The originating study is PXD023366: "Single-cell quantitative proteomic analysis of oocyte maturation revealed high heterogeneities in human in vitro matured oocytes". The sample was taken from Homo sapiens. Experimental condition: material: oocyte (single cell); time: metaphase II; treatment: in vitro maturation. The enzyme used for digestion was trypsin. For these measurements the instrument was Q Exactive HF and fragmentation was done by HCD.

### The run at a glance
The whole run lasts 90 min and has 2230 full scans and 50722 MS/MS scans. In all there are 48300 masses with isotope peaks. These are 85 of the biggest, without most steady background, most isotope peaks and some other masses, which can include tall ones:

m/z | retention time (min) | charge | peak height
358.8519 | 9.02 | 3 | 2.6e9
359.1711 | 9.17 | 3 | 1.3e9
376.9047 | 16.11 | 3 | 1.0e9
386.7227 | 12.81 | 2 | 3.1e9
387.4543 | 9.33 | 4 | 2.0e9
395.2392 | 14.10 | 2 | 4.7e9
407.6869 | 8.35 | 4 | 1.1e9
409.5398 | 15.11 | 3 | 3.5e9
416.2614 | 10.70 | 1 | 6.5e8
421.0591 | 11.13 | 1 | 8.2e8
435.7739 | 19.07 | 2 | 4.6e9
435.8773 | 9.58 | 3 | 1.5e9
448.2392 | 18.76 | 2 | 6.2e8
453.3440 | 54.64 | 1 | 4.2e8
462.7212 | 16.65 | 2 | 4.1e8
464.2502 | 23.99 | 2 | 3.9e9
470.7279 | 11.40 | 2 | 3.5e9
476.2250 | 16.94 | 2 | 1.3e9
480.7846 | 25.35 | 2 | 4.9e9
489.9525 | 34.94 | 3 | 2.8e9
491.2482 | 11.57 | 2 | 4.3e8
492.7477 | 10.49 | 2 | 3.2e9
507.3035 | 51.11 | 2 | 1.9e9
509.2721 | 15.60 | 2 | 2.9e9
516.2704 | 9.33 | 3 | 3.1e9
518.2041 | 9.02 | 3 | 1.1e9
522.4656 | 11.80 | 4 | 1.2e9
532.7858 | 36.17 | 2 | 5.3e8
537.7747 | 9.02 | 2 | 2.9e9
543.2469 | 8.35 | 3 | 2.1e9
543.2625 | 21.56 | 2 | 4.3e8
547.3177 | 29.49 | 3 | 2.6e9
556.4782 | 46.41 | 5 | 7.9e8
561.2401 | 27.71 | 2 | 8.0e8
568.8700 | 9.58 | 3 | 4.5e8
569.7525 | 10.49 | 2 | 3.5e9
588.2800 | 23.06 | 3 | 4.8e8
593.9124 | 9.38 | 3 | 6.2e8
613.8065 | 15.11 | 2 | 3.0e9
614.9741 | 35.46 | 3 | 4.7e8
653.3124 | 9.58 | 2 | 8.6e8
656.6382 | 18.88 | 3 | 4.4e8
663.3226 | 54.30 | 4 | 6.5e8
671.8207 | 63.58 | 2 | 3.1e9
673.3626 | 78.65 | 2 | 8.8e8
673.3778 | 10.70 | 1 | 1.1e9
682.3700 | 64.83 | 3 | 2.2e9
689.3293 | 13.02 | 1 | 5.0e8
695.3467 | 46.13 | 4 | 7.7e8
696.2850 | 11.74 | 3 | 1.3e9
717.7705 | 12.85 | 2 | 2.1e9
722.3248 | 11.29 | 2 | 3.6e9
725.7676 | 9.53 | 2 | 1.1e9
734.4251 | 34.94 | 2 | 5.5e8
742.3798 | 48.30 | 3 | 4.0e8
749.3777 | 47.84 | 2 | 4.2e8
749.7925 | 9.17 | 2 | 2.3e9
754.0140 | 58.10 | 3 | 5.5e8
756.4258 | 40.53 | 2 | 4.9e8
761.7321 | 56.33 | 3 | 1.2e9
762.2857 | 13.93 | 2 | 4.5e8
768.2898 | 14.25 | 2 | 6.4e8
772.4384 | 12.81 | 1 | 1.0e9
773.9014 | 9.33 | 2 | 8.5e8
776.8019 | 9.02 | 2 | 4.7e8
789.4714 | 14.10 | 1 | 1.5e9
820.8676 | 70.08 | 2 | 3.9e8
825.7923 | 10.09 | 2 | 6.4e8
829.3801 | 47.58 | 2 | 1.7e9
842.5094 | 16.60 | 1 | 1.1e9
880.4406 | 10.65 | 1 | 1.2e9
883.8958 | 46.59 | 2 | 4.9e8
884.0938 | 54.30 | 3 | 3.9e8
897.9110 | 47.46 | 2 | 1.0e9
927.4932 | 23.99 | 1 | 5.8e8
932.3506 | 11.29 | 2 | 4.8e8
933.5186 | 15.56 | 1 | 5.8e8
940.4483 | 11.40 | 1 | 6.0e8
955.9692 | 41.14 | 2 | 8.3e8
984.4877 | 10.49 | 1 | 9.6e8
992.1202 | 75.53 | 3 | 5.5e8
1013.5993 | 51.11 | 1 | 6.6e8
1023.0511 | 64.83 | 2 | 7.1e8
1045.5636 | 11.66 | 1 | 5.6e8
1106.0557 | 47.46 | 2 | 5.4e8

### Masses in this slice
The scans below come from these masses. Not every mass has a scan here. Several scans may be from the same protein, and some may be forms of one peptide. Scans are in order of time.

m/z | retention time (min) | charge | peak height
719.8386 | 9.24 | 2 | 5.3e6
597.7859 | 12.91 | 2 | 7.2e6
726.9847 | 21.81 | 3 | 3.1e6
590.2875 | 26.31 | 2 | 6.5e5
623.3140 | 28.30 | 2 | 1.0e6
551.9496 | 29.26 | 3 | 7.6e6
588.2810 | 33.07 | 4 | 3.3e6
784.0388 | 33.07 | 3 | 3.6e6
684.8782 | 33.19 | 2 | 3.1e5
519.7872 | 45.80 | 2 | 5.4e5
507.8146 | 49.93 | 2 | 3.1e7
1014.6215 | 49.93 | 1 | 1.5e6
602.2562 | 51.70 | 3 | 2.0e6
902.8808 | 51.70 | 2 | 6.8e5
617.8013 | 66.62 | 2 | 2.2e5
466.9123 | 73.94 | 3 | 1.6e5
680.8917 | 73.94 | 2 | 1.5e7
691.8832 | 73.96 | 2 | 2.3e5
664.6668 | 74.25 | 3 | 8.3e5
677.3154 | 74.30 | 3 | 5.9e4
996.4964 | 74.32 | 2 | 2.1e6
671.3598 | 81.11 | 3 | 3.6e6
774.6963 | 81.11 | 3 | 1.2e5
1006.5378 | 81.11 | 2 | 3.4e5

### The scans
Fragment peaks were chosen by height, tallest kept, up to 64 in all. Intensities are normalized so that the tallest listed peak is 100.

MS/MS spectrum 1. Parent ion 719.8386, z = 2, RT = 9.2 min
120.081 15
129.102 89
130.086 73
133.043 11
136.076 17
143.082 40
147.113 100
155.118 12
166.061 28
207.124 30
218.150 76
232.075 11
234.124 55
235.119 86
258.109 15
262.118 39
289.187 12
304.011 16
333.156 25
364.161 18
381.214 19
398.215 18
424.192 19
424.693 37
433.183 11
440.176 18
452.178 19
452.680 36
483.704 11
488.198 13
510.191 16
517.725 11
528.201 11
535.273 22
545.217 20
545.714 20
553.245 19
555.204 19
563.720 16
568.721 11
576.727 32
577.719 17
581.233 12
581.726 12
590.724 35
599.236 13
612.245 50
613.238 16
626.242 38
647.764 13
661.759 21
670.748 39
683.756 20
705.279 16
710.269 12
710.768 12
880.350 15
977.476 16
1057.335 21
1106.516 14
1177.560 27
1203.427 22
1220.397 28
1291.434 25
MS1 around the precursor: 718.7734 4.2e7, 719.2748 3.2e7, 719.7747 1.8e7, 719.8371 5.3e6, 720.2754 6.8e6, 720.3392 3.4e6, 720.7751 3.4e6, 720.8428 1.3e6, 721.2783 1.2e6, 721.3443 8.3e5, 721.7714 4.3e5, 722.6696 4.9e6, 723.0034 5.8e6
Annotated peaks: [(147.113, "y1"), (398.215, "y3"), (535.273, "y4"), (977.476, "y8"), (1106.516, "y9"), (1177.560, "y10"), (262.118, "b2"), (333.156, "b3"), (129.102, "y1-H2O"), (130.086, "y1-NH3"), (234.124, "a2"), (120.081, "imm. F")]
Suggested sequence: NFAEEEAIHHNK - firm, 99%

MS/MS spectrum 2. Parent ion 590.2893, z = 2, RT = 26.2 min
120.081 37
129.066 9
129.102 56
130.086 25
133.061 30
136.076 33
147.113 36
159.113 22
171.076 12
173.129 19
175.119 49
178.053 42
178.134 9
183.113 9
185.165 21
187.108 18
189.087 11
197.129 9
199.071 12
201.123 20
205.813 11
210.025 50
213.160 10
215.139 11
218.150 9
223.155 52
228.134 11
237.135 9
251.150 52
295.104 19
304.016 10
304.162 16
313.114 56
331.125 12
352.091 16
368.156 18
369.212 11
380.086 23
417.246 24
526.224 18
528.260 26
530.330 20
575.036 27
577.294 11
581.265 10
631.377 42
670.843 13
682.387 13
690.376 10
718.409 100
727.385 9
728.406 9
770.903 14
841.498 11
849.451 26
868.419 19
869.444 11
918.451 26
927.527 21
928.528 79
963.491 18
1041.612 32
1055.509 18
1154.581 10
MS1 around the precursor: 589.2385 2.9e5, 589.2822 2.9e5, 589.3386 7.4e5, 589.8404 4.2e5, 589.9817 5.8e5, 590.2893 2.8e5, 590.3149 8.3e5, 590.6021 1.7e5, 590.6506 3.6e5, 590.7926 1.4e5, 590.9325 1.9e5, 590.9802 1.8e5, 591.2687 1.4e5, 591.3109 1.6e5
Annotated peaks: [(175.119, "y1"), (304.162, "y2"), (417.246, "y3"), (530.330, "y4"), (631.377, "y5"), (718.409, "y6"), (849.451, "y7"), (963.491, "y8"), (331.125, "b3"), (199.071, "b2-H2O"), (313.114, "b3-H2O"), (189.087, "a2")]
Suggested sequence: ESNMSTLLER - firm, 99%

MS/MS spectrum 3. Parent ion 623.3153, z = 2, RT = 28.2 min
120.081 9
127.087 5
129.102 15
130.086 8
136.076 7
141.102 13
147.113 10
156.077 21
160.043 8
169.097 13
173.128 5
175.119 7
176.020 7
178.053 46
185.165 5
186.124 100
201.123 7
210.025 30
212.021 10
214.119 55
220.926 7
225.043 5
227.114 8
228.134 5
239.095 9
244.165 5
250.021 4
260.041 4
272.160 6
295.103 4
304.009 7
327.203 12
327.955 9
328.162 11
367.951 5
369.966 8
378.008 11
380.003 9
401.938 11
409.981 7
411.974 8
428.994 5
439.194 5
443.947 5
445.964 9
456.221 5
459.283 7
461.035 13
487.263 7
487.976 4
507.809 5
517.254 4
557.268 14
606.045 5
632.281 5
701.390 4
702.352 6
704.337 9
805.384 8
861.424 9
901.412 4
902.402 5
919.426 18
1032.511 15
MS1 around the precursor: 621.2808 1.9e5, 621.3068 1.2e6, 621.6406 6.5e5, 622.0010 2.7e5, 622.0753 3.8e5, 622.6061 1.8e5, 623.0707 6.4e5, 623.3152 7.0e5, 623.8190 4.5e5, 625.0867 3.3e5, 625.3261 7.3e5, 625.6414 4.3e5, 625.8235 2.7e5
Annotated peaks: [(156.077, "y1"), (227.114, "y2"), (328.162, "y3"), (456.221, "y4"), (557.268, "y5"), (704.337, "y6"), (805.384, "y7"), (919.426, "y8"), (1032.511, "y9"), (214.119, "b2"), (327.203, "b3"), (439.194, "y4-NH3"), (901.412, "y8-H2O"), (902.402, "y8-NH3"), (186.124, "a2"), (228.134, "int IN"), (120.081, "imm. F")]
Suggested sequence: NVINTFTQTAH - firm, 99%

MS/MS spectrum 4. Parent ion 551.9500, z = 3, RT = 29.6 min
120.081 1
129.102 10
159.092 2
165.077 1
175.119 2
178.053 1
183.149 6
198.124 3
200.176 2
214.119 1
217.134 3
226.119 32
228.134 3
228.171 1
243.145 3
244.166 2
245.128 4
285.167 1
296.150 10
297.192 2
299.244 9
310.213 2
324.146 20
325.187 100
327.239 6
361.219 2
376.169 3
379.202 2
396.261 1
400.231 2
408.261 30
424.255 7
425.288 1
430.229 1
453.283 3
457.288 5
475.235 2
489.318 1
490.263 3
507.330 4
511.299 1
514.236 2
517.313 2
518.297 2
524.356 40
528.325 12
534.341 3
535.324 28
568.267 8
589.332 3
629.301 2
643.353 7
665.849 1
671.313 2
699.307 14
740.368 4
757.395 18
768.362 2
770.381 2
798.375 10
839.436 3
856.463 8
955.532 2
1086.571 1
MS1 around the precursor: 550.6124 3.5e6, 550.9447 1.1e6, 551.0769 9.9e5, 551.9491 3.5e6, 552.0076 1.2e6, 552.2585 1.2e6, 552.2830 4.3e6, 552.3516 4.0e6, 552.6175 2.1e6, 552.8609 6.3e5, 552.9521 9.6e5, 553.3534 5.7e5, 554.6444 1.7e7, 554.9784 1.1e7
Annotated peaks: [(244.166, "y2"), (457.288, "y4"), (528.325, "y5"), (643.353, "y6"), (757.395, "y7"), (379.202, "y7(2+)"), (856.463, "y8"), (955.532, "y9"), (1086.571, "y10"), (665.849, "y12(2+)"), (324.146, "b2"), (568.267, "b4"), (699.307, "b5"), (798.375, "b6"), (129.102, "y1-H2O"), (511.299, "y5-NH3"), (740.368, "y7-NH3"), (839.436, "y8-NH3"), (296.150, "a2"), (671.313, "a5"), (770.381, "a6"), (285.167, "int AGR"), (376.169, "int PFM"), (475.235, "int PFMV"), (120.081, "imm. F"), (159.092, "imm. W")]
Suggested sequence: HWPFMVVNDAGRPK - firm, 99%

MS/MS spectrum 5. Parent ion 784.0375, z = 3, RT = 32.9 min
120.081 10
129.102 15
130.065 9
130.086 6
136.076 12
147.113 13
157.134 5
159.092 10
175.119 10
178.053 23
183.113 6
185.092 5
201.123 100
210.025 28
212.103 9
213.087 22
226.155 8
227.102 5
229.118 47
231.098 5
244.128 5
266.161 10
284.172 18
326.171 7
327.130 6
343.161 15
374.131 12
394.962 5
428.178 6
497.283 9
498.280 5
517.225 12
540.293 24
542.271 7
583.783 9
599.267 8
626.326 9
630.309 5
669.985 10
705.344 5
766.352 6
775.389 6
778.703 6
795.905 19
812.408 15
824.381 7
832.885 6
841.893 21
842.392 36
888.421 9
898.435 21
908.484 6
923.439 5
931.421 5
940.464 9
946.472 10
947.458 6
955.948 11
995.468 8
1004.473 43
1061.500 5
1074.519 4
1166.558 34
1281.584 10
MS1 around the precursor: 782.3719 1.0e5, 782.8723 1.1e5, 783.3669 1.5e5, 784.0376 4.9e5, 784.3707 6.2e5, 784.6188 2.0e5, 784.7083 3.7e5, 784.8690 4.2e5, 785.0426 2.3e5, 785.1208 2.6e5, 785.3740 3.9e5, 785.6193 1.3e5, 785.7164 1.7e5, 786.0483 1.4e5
Annotated peaks: [(147.113, "y1"), (284.172, "y2"), (497.283, "y4"), (626.326, "y5"), (812.408, "y6"), (940.464, "y7"), (1166.558, "y9"), (583.783, "y9(2+)"), (705.344, "y11(2+)"), (841.893, "y14(2+)"), (898.435, "y15(2+)"), (955.948, "y16(2+)"), (1004.473, "y17(2+)"), (669.985, "y17(3+)"), (1061.500, "y18(2+)"), (229.118, "b2"), (343.161, "b3"), (129.102, "y1-H2O"), (130.086, "y1-NH3"), (266.161, "y2-H2O"), (923.439, "y7-NH3"), (832.885, "y14-H2O(2+)"), (995.468, "y17-H2O(2+)"), (201.123, "a2"), (185.092, "int PD-CO"), (212.103, "int NP"), (213.087, "int PD"), (227.102, "int PE"), (244.128, "int DK"), (326.171, "int PDI"), (327.130, "int NPD"), (599.267, "int PDIGTD"), (159.092, "imm. W"), (842.392, "y14(2+) 13C")]
Suggested sequence: DLNPDIGTDKDPEQWENVHK - firm, 99%

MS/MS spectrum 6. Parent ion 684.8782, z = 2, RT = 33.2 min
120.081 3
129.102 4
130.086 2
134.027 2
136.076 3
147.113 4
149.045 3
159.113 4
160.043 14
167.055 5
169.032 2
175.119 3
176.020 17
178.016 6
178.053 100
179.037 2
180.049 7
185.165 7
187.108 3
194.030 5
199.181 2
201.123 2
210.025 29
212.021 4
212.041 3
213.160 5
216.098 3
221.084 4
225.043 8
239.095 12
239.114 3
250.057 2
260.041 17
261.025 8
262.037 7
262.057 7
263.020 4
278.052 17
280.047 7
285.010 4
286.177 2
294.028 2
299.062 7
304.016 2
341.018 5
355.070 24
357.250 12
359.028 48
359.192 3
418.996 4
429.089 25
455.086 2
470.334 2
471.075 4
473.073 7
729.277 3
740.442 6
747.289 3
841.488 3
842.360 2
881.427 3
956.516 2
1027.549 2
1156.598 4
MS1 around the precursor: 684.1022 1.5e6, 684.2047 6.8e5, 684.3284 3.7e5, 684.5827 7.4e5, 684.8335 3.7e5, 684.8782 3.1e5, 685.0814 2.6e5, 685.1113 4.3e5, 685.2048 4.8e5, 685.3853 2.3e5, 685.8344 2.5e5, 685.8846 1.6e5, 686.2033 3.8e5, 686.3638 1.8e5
Annotated peaks: [(175.119, "y1"), (740.442, "y7"), (841.488, "y8"), (956.516, "y9"), (1027.549, "y10"), (1156.598, "y11"), (213.160, "b2"), (185.165, "a2")]
Suggested sequence: IVEADTPGIQIGR - fair, 80%

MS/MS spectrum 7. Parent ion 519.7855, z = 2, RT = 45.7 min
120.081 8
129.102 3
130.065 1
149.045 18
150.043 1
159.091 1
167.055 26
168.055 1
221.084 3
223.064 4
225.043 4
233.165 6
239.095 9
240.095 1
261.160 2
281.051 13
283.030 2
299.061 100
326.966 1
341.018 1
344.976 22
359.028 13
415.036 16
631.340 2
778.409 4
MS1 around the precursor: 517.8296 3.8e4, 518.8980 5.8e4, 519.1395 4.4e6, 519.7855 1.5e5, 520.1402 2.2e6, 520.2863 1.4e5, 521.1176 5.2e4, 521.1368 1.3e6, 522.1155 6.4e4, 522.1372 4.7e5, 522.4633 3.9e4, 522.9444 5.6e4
Annotated peaks: [(631.340, "y6"), (778.409, "y7"), (261.160, "b2"), (129.102, "y1-H2O"), (233.165, "a2"), (120.081, "imm. F")]
Suggested sequence: FLFGLANEK - tentative, 60%

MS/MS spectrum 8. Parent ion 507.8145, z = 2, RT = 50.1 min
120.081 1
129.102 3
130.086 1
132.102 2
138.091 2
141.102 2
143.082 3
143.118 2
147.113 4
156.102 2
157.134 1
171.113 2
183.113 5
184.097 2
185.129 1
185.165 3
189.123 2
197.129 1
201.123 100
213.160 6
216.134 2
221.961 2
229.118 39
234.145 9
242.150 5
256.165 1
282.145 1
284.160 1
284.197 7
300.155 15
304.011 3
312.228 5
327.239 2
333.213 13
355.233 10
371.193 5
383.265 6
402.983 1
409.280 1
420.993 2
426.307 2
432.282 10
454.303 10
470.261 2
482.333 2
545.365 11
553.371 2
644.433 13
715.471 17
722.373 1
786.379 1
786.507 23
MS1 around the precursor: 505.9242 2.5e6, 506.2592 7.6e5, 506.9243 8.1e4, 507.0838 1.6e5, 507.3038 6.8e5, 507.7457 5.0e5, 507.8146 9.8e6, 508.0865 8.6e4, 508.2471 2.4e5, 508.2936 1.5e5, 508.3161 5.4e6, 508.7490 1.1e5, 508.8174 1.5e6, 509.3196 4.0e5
Annotated peaks: [(147.113, "y1"), (234.145, "y2"), (333.213, "y3"), (432.282, "y4"), (545.365, "y5"), (644.433, "y6"), (715.471, "y7"), (786.507, "y8"), (229.118, "b2"), (300.155, "b3"), (371.193, "b4"), (470.261, "b5"), (129.102, "y1-H2O"), (130.086, "y1-NH3"), (216.134, "y2-H2O"), (282.145, "b3-H2O"), (201.123, "a2"), (143.082, "int AA"), (143.118, "int AV-CO"), (157.134, "int LA-CO"), (171.113, "int AV"), (185.129, "int LA"), (185.165, "int VL-CO"), (213.160, "int VL"), (242.150, "int AAV"), (256.165, "int LAA"), (284.197, "int AVL"), (312.228, "int VLV"), (355.233, "int LAAV"), (383.265, "int AVLV")]
Suggested sequence: DLAAVLVVSK - firm, 99%

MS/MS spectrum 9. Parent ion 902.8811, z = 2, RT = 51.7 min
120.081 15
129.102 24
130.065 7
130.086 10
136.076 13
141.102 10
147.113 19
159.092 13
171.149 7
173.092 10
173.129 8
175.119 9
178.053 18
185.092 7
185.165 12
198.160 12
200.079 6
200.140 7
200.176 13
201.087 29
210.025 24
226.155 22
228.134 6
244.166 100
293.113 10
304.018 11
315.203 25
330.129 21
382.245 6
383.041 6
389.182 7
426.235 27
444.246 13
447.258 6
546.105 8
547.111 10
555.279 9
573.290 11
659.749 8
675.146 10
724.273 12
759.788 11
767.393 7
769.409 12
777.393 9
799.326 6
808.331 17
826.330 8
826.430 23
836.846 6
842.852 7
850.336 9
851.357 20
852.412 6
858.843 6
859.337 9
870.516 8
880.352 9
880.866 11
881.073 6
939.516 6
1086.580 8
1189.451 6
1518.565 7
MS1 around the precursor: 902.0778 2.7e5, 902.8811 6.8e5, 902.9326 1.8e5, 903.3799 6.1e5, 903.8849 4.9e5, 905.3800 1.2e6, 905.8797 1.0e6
Annotated peaks: [(147.113, "y1"), (244.166, "y2"), (315.203, "y3"), (444.246, "y4"), (573.290, "y5"), (769.409, "y7"), (201.087, "b2"), (330.129, "b3"), (675.146, "b5"), (129.102, "y1-H2O"), (130.086, "y1-NH3"), (226.155, "y2-H2O"), (426.235, "y4-H2O"), (555.279, "y5-H2O"), (858.843, "y14-NH3(2+)"), (173.092, "a2"), (293.113, "int EY"), (120.081, "imm. F"), (136.076, "imm. Y"), (859.337, "y14-NH3(2+) 13C")]
Suggested sequence: AEEYEFLTPVEEAPK and an iron(III) ion in place of three protons (+52.911 Da), position not fixed by the fragments - good, 90%

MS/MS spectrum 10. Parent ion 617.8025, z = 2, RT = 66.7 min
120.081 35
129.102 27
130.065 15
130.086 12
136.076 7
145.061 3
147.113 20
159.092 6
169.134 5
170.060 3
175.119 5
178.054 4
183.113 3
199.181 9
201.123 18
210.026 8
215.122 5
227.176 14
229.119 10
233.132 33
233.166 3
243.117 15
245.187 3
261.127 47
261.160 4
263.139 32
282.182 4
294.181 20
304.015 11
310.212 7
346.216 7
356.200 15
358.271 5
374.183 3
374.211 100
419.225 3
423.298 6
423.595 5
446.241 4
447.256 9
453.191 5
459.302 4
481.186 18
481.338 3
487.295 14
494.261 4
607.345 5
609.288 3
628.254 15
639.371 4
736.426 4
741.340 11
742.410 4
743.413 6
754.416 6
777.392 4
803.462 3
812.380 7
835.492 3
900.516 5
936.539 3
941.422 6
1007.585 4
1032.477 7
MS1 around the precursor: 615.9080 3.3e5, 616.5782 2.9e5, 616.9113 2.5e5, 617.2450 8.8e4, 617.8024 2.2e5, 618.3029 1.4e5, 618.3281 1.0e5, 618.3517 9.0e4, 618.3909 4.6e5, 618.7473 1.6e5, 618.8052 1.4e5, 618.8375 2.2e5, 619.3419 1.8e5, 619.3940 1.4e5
Annotated peaks: [(147.113, "y1"), (294.181, "y2"), (494.261, "y4"), (607.345, "y5"), (754.416, "y6"), (446.241, "y7(2+)"), (481.186, "b4"), (628.254, "b5"), (741.340, "b6"), (812.380, "b7"), (941.422, "b8"), (129.102, "y1-H2O"), (130.086, "y1-NH3"), (183.113, "b2-CH4SO"), (453.191, "a4"), (609.288, "parent-NH3(2+)"), (120.081, "imm. F")]
Suggested sequence: M(+15.99)VN(-17.03)HFIAEFK - fair, 75%

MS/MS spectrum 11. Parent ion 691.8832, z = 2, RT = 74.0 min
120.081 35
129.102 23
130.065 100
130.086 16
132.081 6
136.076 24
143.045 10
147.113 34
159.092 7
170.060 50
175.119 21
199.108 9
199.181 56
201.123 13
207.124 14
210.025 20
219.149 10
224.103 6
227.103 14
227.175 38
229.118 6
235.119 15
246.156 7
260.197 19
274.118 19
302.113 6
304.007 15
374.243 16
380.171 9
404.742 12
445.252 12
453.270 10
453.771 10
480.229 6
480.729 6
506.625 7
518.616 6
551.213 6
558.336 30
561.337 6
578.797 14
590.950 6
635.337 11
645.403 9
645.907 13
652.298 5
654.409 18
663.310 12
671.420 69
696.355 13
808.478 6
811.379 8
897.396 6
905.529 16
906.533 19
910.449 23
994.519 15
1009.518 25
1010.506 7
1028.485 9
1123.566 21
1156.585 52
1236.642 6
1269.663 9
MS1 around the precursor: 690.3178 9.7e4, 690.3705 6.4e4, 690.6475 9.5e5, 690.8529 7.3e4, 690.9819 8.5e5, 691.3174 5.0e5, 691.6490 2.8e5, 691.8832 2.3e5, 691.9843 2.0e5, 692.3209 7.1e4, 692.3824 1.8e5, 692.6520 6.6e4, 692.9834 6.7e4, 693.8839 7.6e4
Annotated peaks: [(147.113, "y1"), (260.197, "y2"), (811.379, "y7"), (910.449, "y8"), (1009.518, "y9"), (1156.585, "y10"), (578.797, "y10(2+)"), (1269.663, "y11"), (635.337, "y11(2+)"), (227.175, "b2"), (374.243, "b3"), (994.519, "b9"), (1123.566, "b10"), (1236.642, "b11"), (129.102, "y1-H2O"), (130.086, "y1-NH3"), (199.181, "a2"), (120.081, "imm. F")]
Suggested sequence: ILFVVDGLDELK and a sodium ion in place of a proton (+21.982 Da), position not fixed by the fragments - good, 90%

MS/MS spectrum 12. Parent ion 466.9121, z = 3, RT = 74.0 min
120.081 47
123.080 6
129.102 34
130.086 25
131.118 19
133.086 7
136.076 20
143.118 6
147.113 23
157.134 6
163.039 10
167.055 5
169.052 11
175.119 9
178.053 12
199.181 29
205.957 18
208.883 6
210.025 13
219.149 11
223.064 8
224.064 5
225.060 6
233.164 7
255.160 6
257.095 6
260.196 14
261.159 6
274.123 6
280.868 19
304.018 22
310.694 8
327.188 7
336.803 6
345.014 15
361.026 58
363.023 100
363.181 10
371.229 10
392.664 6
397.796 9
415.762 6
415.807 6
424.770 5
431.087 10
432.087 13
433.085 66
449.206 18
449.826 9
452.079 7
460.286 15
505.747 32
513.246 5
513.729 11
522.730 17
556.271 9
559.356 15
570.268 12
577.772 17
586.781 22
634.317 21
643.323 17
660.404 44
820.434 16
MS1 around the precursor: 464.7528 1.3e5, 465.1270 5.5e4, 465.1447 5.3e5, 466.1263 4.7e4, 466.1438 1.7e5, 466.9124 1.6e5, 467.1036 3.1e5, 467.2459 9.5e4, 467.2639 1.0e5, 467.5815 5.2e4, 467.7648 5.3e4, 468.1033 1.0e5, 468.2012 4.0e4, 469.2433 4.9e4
Annotated peaks: [(147.113, "y1"), (260.196, "y2"), (513.246, "y9(2+)"), (586.781, "y10(2+)"), (643.323, "y11(2+)"), (129.102, "y1-H2O"), (130.086, "y1-NH3"), (371.229, "y3-H2O"), (577.772, "y10-H2O(2+)"), (634.317, "y11-H2O(2+)"), (199.181, "a2"), (120.081, "imm. F")]
Suggested sequence: ILFVVDGLDELK with a calcium ion in place of two protons (+37.947 Da); the site is not settled - tentative, 40%

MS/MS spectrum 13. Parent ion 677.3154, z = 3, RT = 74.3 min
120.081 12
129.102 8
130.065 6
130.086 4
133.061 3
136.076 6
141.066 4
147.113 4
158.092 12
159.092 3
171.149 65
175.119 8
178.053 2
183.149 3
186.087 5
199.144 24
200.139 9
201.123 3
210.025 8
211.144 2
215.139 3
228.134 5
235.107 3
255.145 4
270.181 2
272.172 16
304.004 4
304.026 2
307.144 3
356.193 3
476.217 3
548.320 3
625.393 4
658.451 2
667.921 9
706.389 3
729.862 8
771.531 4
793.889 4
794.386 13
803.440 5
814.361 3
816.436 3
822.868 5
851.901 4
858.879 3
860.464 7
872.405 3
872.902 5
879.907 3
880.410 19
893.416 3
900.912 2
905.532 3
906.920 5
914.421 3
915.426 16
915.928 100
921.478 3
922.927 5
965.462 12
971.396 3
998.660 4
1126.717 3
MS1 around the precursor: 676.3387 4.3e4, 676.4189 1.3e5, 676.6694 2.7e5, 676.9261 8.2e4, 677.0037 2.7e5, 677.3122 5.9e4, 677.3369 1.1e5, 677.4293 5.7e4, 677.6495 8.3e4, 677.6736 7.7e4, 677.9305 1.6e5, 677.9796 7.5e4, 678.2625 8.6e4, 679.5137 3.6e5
Annotated peaks: [(147.113, "y1"), (307.144, "y2"), (822.868, "y13(2+)"), (872.405, "y14(2+)"), (922.927, "y15(2+)"), (186.087, "b2"), (129.102, "y1-H2O"), (130.086, "y1-NH3"), (814.361, "y13-NH3(2+)"), (914.421, "y15-NH3(2+)"), (158.092, "a2"), (872.902, "y14(2+) 13C")]
Suggested sequence: NATVNILEEMNLTELC(+57.02)K with a calcium ion in place of two protons (+37.947 Da) (unlocalised) - tentative, 40%

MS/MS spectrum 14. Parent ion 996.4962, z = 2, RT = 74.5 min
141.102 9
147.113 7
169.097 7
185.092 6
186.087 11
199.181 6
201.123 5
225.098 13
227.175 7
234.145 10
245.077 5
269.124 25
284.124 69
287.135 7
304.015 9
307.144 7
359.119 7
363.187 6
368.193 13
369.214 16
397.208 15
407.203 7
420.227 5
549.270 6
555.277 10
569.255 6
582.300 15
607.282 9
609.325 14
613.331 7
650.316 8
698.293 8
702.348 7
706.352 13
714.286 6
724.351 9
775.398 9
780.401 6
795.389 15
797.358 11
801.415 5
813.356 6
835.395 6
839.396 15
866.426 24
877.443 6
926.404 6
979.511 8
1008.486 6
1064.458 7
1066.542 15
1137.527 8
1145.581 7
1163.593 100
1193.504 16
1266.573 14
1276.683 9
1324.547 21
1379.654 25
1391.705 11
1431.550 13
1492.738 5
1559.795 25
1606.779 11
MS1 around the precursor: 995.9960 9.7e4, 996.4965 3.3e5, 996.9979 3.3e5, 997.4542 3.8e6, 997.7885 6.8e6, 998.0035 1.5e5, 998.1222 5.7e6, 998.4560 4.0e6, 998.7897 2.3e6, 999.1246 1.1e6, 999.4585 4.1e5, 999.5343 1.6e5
Annotated peaks: [(147.113, "y1"), (307.144, "y2"), (420.227, "y3"), (549.270, "y4"), (650.316, "y5"), (877.443, "y7"), (1008.486, "y8"), (1137.527, "y9"), (1266.573, "y10"), (1379.654, "y11"), (1492.738, "y12"), (1606.779, "y13"), (186.087, "b2"), (287.135, "b3"), (613.331, "b6"), (269.124, "b3-H2O"), (368.193, "b4-H2O")]
Suggested sequence: NATVNILEEMNLTELC(+57.02)K - firm, 99%
Further peaks fit a co-eluting peptide: SHC(+57.02)IAEVENDEM(+15.99)PADLPSLAADFVESK, charge 3, m/z 997.46; its peaks: b2 225.098, y2 234.145, y3 363.187, y5 609.325, b6 698.293, y6 724.351, y7 795.389, b7 797.358, y8 866.426, b8 926.404, y9 979.511, y10 1066.542, y11 1163.593, y12 1276.683, y13 1391.705, b12 1431.550, y15 1559.795

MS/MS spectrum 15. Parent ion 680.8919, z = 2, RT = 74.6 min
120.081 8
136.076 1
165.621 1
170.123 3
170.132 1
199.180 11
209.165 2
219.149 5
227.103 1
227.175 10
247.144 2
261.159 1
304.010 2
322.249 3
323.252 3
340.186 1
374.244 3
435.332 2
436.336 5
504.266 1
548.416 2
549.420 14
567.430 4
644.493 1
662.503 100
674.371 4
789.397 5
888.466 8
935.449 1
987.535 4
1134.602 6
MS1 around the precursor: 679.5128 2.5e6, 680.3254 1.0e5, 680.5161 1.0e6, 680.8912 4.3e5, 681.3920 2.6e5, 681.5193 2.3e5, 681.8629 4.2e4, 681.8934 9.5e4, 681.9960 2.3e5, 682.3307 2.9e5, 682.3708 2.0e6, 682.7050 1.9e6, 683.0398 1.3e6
Relative to scan 11, this peptide measures about 21.98 Da lighter. Recurring here: scan 11's b2 and b3. Shifted by that mass: that scan's y7 to 789.397, y8 to 888.466, y9 to 987.535, y10 to 1134.602.
Annotated peaks: [(504.266, "y4"), (674.371, "y6"), (789.397, "y7"), (888.466, "y8"), (987.535, "y9"), (1134.602, "y10"), (227.175, "b2"), (374.244, "b3"), (209.165, "b2-H2O"), (199.180, "a2"), (120.081, "imm. F")]
Suggested sequence: ILFVVDGLDELK - firm, 99%

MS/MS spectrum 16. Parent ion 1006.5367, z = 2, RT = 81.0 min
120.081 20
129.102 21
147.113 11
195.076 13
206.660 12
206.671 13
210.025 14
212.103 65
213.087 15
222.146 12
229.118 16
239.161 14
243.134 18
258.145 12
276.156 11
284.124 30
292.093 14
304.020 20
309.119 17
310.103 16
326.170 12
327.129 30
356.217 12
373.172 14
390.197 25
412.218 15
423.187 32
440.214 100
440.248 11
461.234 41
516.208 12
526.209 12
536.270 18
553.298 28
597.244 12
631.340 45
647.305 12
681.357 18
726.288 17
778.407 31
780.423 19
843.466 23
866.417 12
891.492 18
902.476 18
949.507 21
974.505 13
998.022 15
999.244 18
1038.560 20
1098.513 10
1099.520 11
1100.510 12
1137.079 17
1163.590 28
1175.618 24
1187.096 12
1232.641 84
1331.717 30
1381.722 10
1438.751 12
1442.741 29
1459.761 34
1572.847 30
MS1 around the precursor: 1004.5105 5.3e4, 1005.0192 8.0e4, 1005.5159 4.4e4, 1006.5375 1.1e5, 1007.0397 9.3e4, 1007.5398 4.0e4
Annotated peaks: [(147.113, "y1"), (276.156, "y2"), (390.197, "y3"), (461.234, "y4"), (631.340, "y6"), (778.407, "y7"), (891.492, "y8"), (1038.560, "y9"), (1175.618, "y10"), (1232.641, "y11"), (1331.717, "y12"), (1459.761, "y13"), (1572.847, "y14"), (843.466, "y15(2+)"), (949.507, "y17(2+)"), (212.103, "b2"), (327.129, "b3"), (440.214, "b4"), (553.298, "b5"), (681.357, "b6"), (780.423, "b7"), (974.505, "b9"), (1381.722, "b12"), (1438.751, "b13"), (129.102, "y1-H2O"), (258.145, "y2-H2O"), (373.172, "y3-NH3"), (1442.741, "y13-NH3"), (195.076, "b2-NH3"), (309.119, "b3-H2O"), (310.103, "b3-NH3"), (423.187, "b4-NH3"), (536.270, "b5-NH3"), (412.218, "a4"), (998.022, "parent-NH3(2+)"), (213.087, "int PD"), (229.118, "int DL"), (326.170, "int PDL"), (120.081, "imm. F")]
Suggested sequence: NPDLIQVGHFLFGLANEK - firm, 99%

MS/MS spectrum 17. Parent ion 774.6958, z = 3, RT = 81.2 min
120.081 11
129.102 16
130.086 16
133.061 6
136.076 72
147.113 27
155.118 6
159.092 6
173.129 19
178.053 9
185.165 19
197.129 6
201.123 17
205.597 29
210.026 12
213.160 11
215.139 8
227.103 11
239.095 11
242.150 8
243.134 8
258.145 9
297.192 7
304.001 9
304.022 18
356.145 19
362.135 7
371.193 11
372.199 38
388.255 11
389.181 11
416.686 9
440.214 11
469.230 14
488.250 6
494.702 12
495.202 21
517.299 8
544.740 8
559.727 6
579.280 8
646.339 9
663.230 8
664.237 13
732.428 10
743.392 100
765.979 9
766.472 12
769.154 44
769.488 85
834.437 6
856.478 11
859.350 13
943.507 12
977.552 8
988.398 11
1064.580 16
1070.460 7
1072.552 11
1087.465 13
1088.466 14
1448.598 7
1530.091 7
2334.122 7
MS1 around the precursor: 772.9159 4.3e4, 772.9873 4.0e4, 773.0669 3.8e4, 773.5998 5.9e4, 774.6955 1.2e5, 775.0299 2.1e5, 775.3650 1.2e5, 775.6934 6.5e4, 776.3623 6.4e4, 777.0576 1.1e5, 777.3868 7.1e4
Annotated peaks: [(147.113, "y1"), (388.255, "y3"), (517.299, "y4"), (646.339, "y5"), (743.392, "y6"), (372.199, "y6(2+)"), (856.478, "y7"), (943.507, "y8"), (1072.552, "y9"), (663.230, "b7"), (859.350, "b9"), (988.398, "b10"), (1087.465, "b11"), (129.102, "y1-H2O"), (130.086, "y1-NH3"), (258.145, "y2-NH3"), (1448.598, "b14-H2O"), (356.145, "int PEE"), (371.193, "int ELQ"), (469.230, "int LPEE"), (136.076, "imm. Y"), (1088.466, "b11 13C")]
Suggested sequence: LGPGGLDPVEVYESLPEELQK with an iron(III) ion in place of three protons (+52.911 Da) (unlocalised) - good, 90%

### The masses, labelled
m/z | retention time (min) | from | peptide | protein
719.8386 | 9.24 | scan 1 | NFAEEEAIHHNK | LDHAL6A
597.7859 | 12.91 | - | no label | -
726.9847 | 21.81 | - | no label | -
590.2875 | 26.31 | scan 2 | ESNMSTLLER | BUB1B
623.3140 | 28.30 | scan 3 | NVINTFTQTAH | FDXR
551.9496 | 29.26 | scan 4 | HWPFMVVNDAGRPK | HSPA8
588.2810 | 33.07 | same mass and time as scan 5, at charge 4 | DLNPDIGTDKDPEQWENVHK | LDHAL6A
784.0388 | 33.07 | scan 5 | DLNPDIGTDKDPEQWENVHK | LDHAL6A
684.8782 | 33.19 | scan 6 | IVEADTPGIQIGR (uncertain) | ACADM, if the peptide is right
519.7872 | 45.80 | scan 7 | FLFGLANEK (uncertain) | NLRP7, if the peptide is right
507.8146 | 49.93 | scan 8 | DLAAVLVVSK | NLRP7
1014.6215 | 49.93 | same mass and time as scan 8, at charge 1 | DLAAVLVVSK | NLRP7
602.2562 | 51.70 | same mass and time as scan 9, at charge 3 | AEEYEFLTPVEEAPK and an iron(III) ion in place of three protons (+52.911 Da), position not fixed by the fragments | ARHGDIA
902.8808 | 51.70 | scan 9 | AEEYEFLTPVEEAPK with an iron(III) ion in place of three protons (+52.911 Da) (unlocalised) | ARHGDIA
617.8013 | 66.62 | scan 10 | M(+15.99)VN(-17.03)HFIAEFK (uncertain) | HSPA8, if the peptide is right
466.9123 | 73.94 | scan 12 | ILFVVDGLDELK, carrying a calcium ion in place of two protons (+37.947 Da) at an undetermined site (only a guess) | NLRP7, if the peptide is right
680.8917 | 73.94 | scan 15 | ILFVVDGLDELK | NLRP7
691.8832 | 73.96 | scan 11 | ILFVVDGLDELK with a sodium ion in place of a proton (+21.982 Da) (unlocalised) | NLRP7
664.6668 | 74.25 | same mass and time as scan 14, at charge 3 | NATVNILEEMNLTELC(+57.02)K | NLRP7
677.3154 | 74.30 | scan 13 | NATVNILEEMNLTELC(+57.02)K, carrying a calcium ion in place of two protons (+37.947 Da) at an undetermined site (only a guess) | NLRP7, if the peptide is right
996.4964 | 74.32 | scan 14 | NATVNILEEMNLTELC(+57.02)K | NLRP7
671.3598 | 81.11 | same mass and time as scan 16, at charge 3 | NPDLIQVGHFLFGLANEK | NLRP7
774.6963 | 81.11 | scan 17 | LGPGGLDPVEVYESLPEELQK with an iron(III) ion in place of three protons (+52.911 Da) (unlocalised) | CDC37
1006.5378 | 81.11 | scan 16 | NPDLIQVGHFLFGLANEK | NLRP7

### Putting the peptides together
- Scans 1 and 5: 2 peptides of L-lactate dehydrogenase A-like 6A (LDHAL6A, Q6ZMR3). These scans cover residues 11-22 and 213-232 of its 332 residues.
- Scans 8, 11, 14, 15 and 16: 4 peptides of NACHT, LRR and PYD domains-containing protein 7 (NLRP7, Q8WX94). These scans cover residues 69-85, 248-259, 512-529 and 837-846 of its 980 residues. Scans 7, 12 and 13 may belong here too.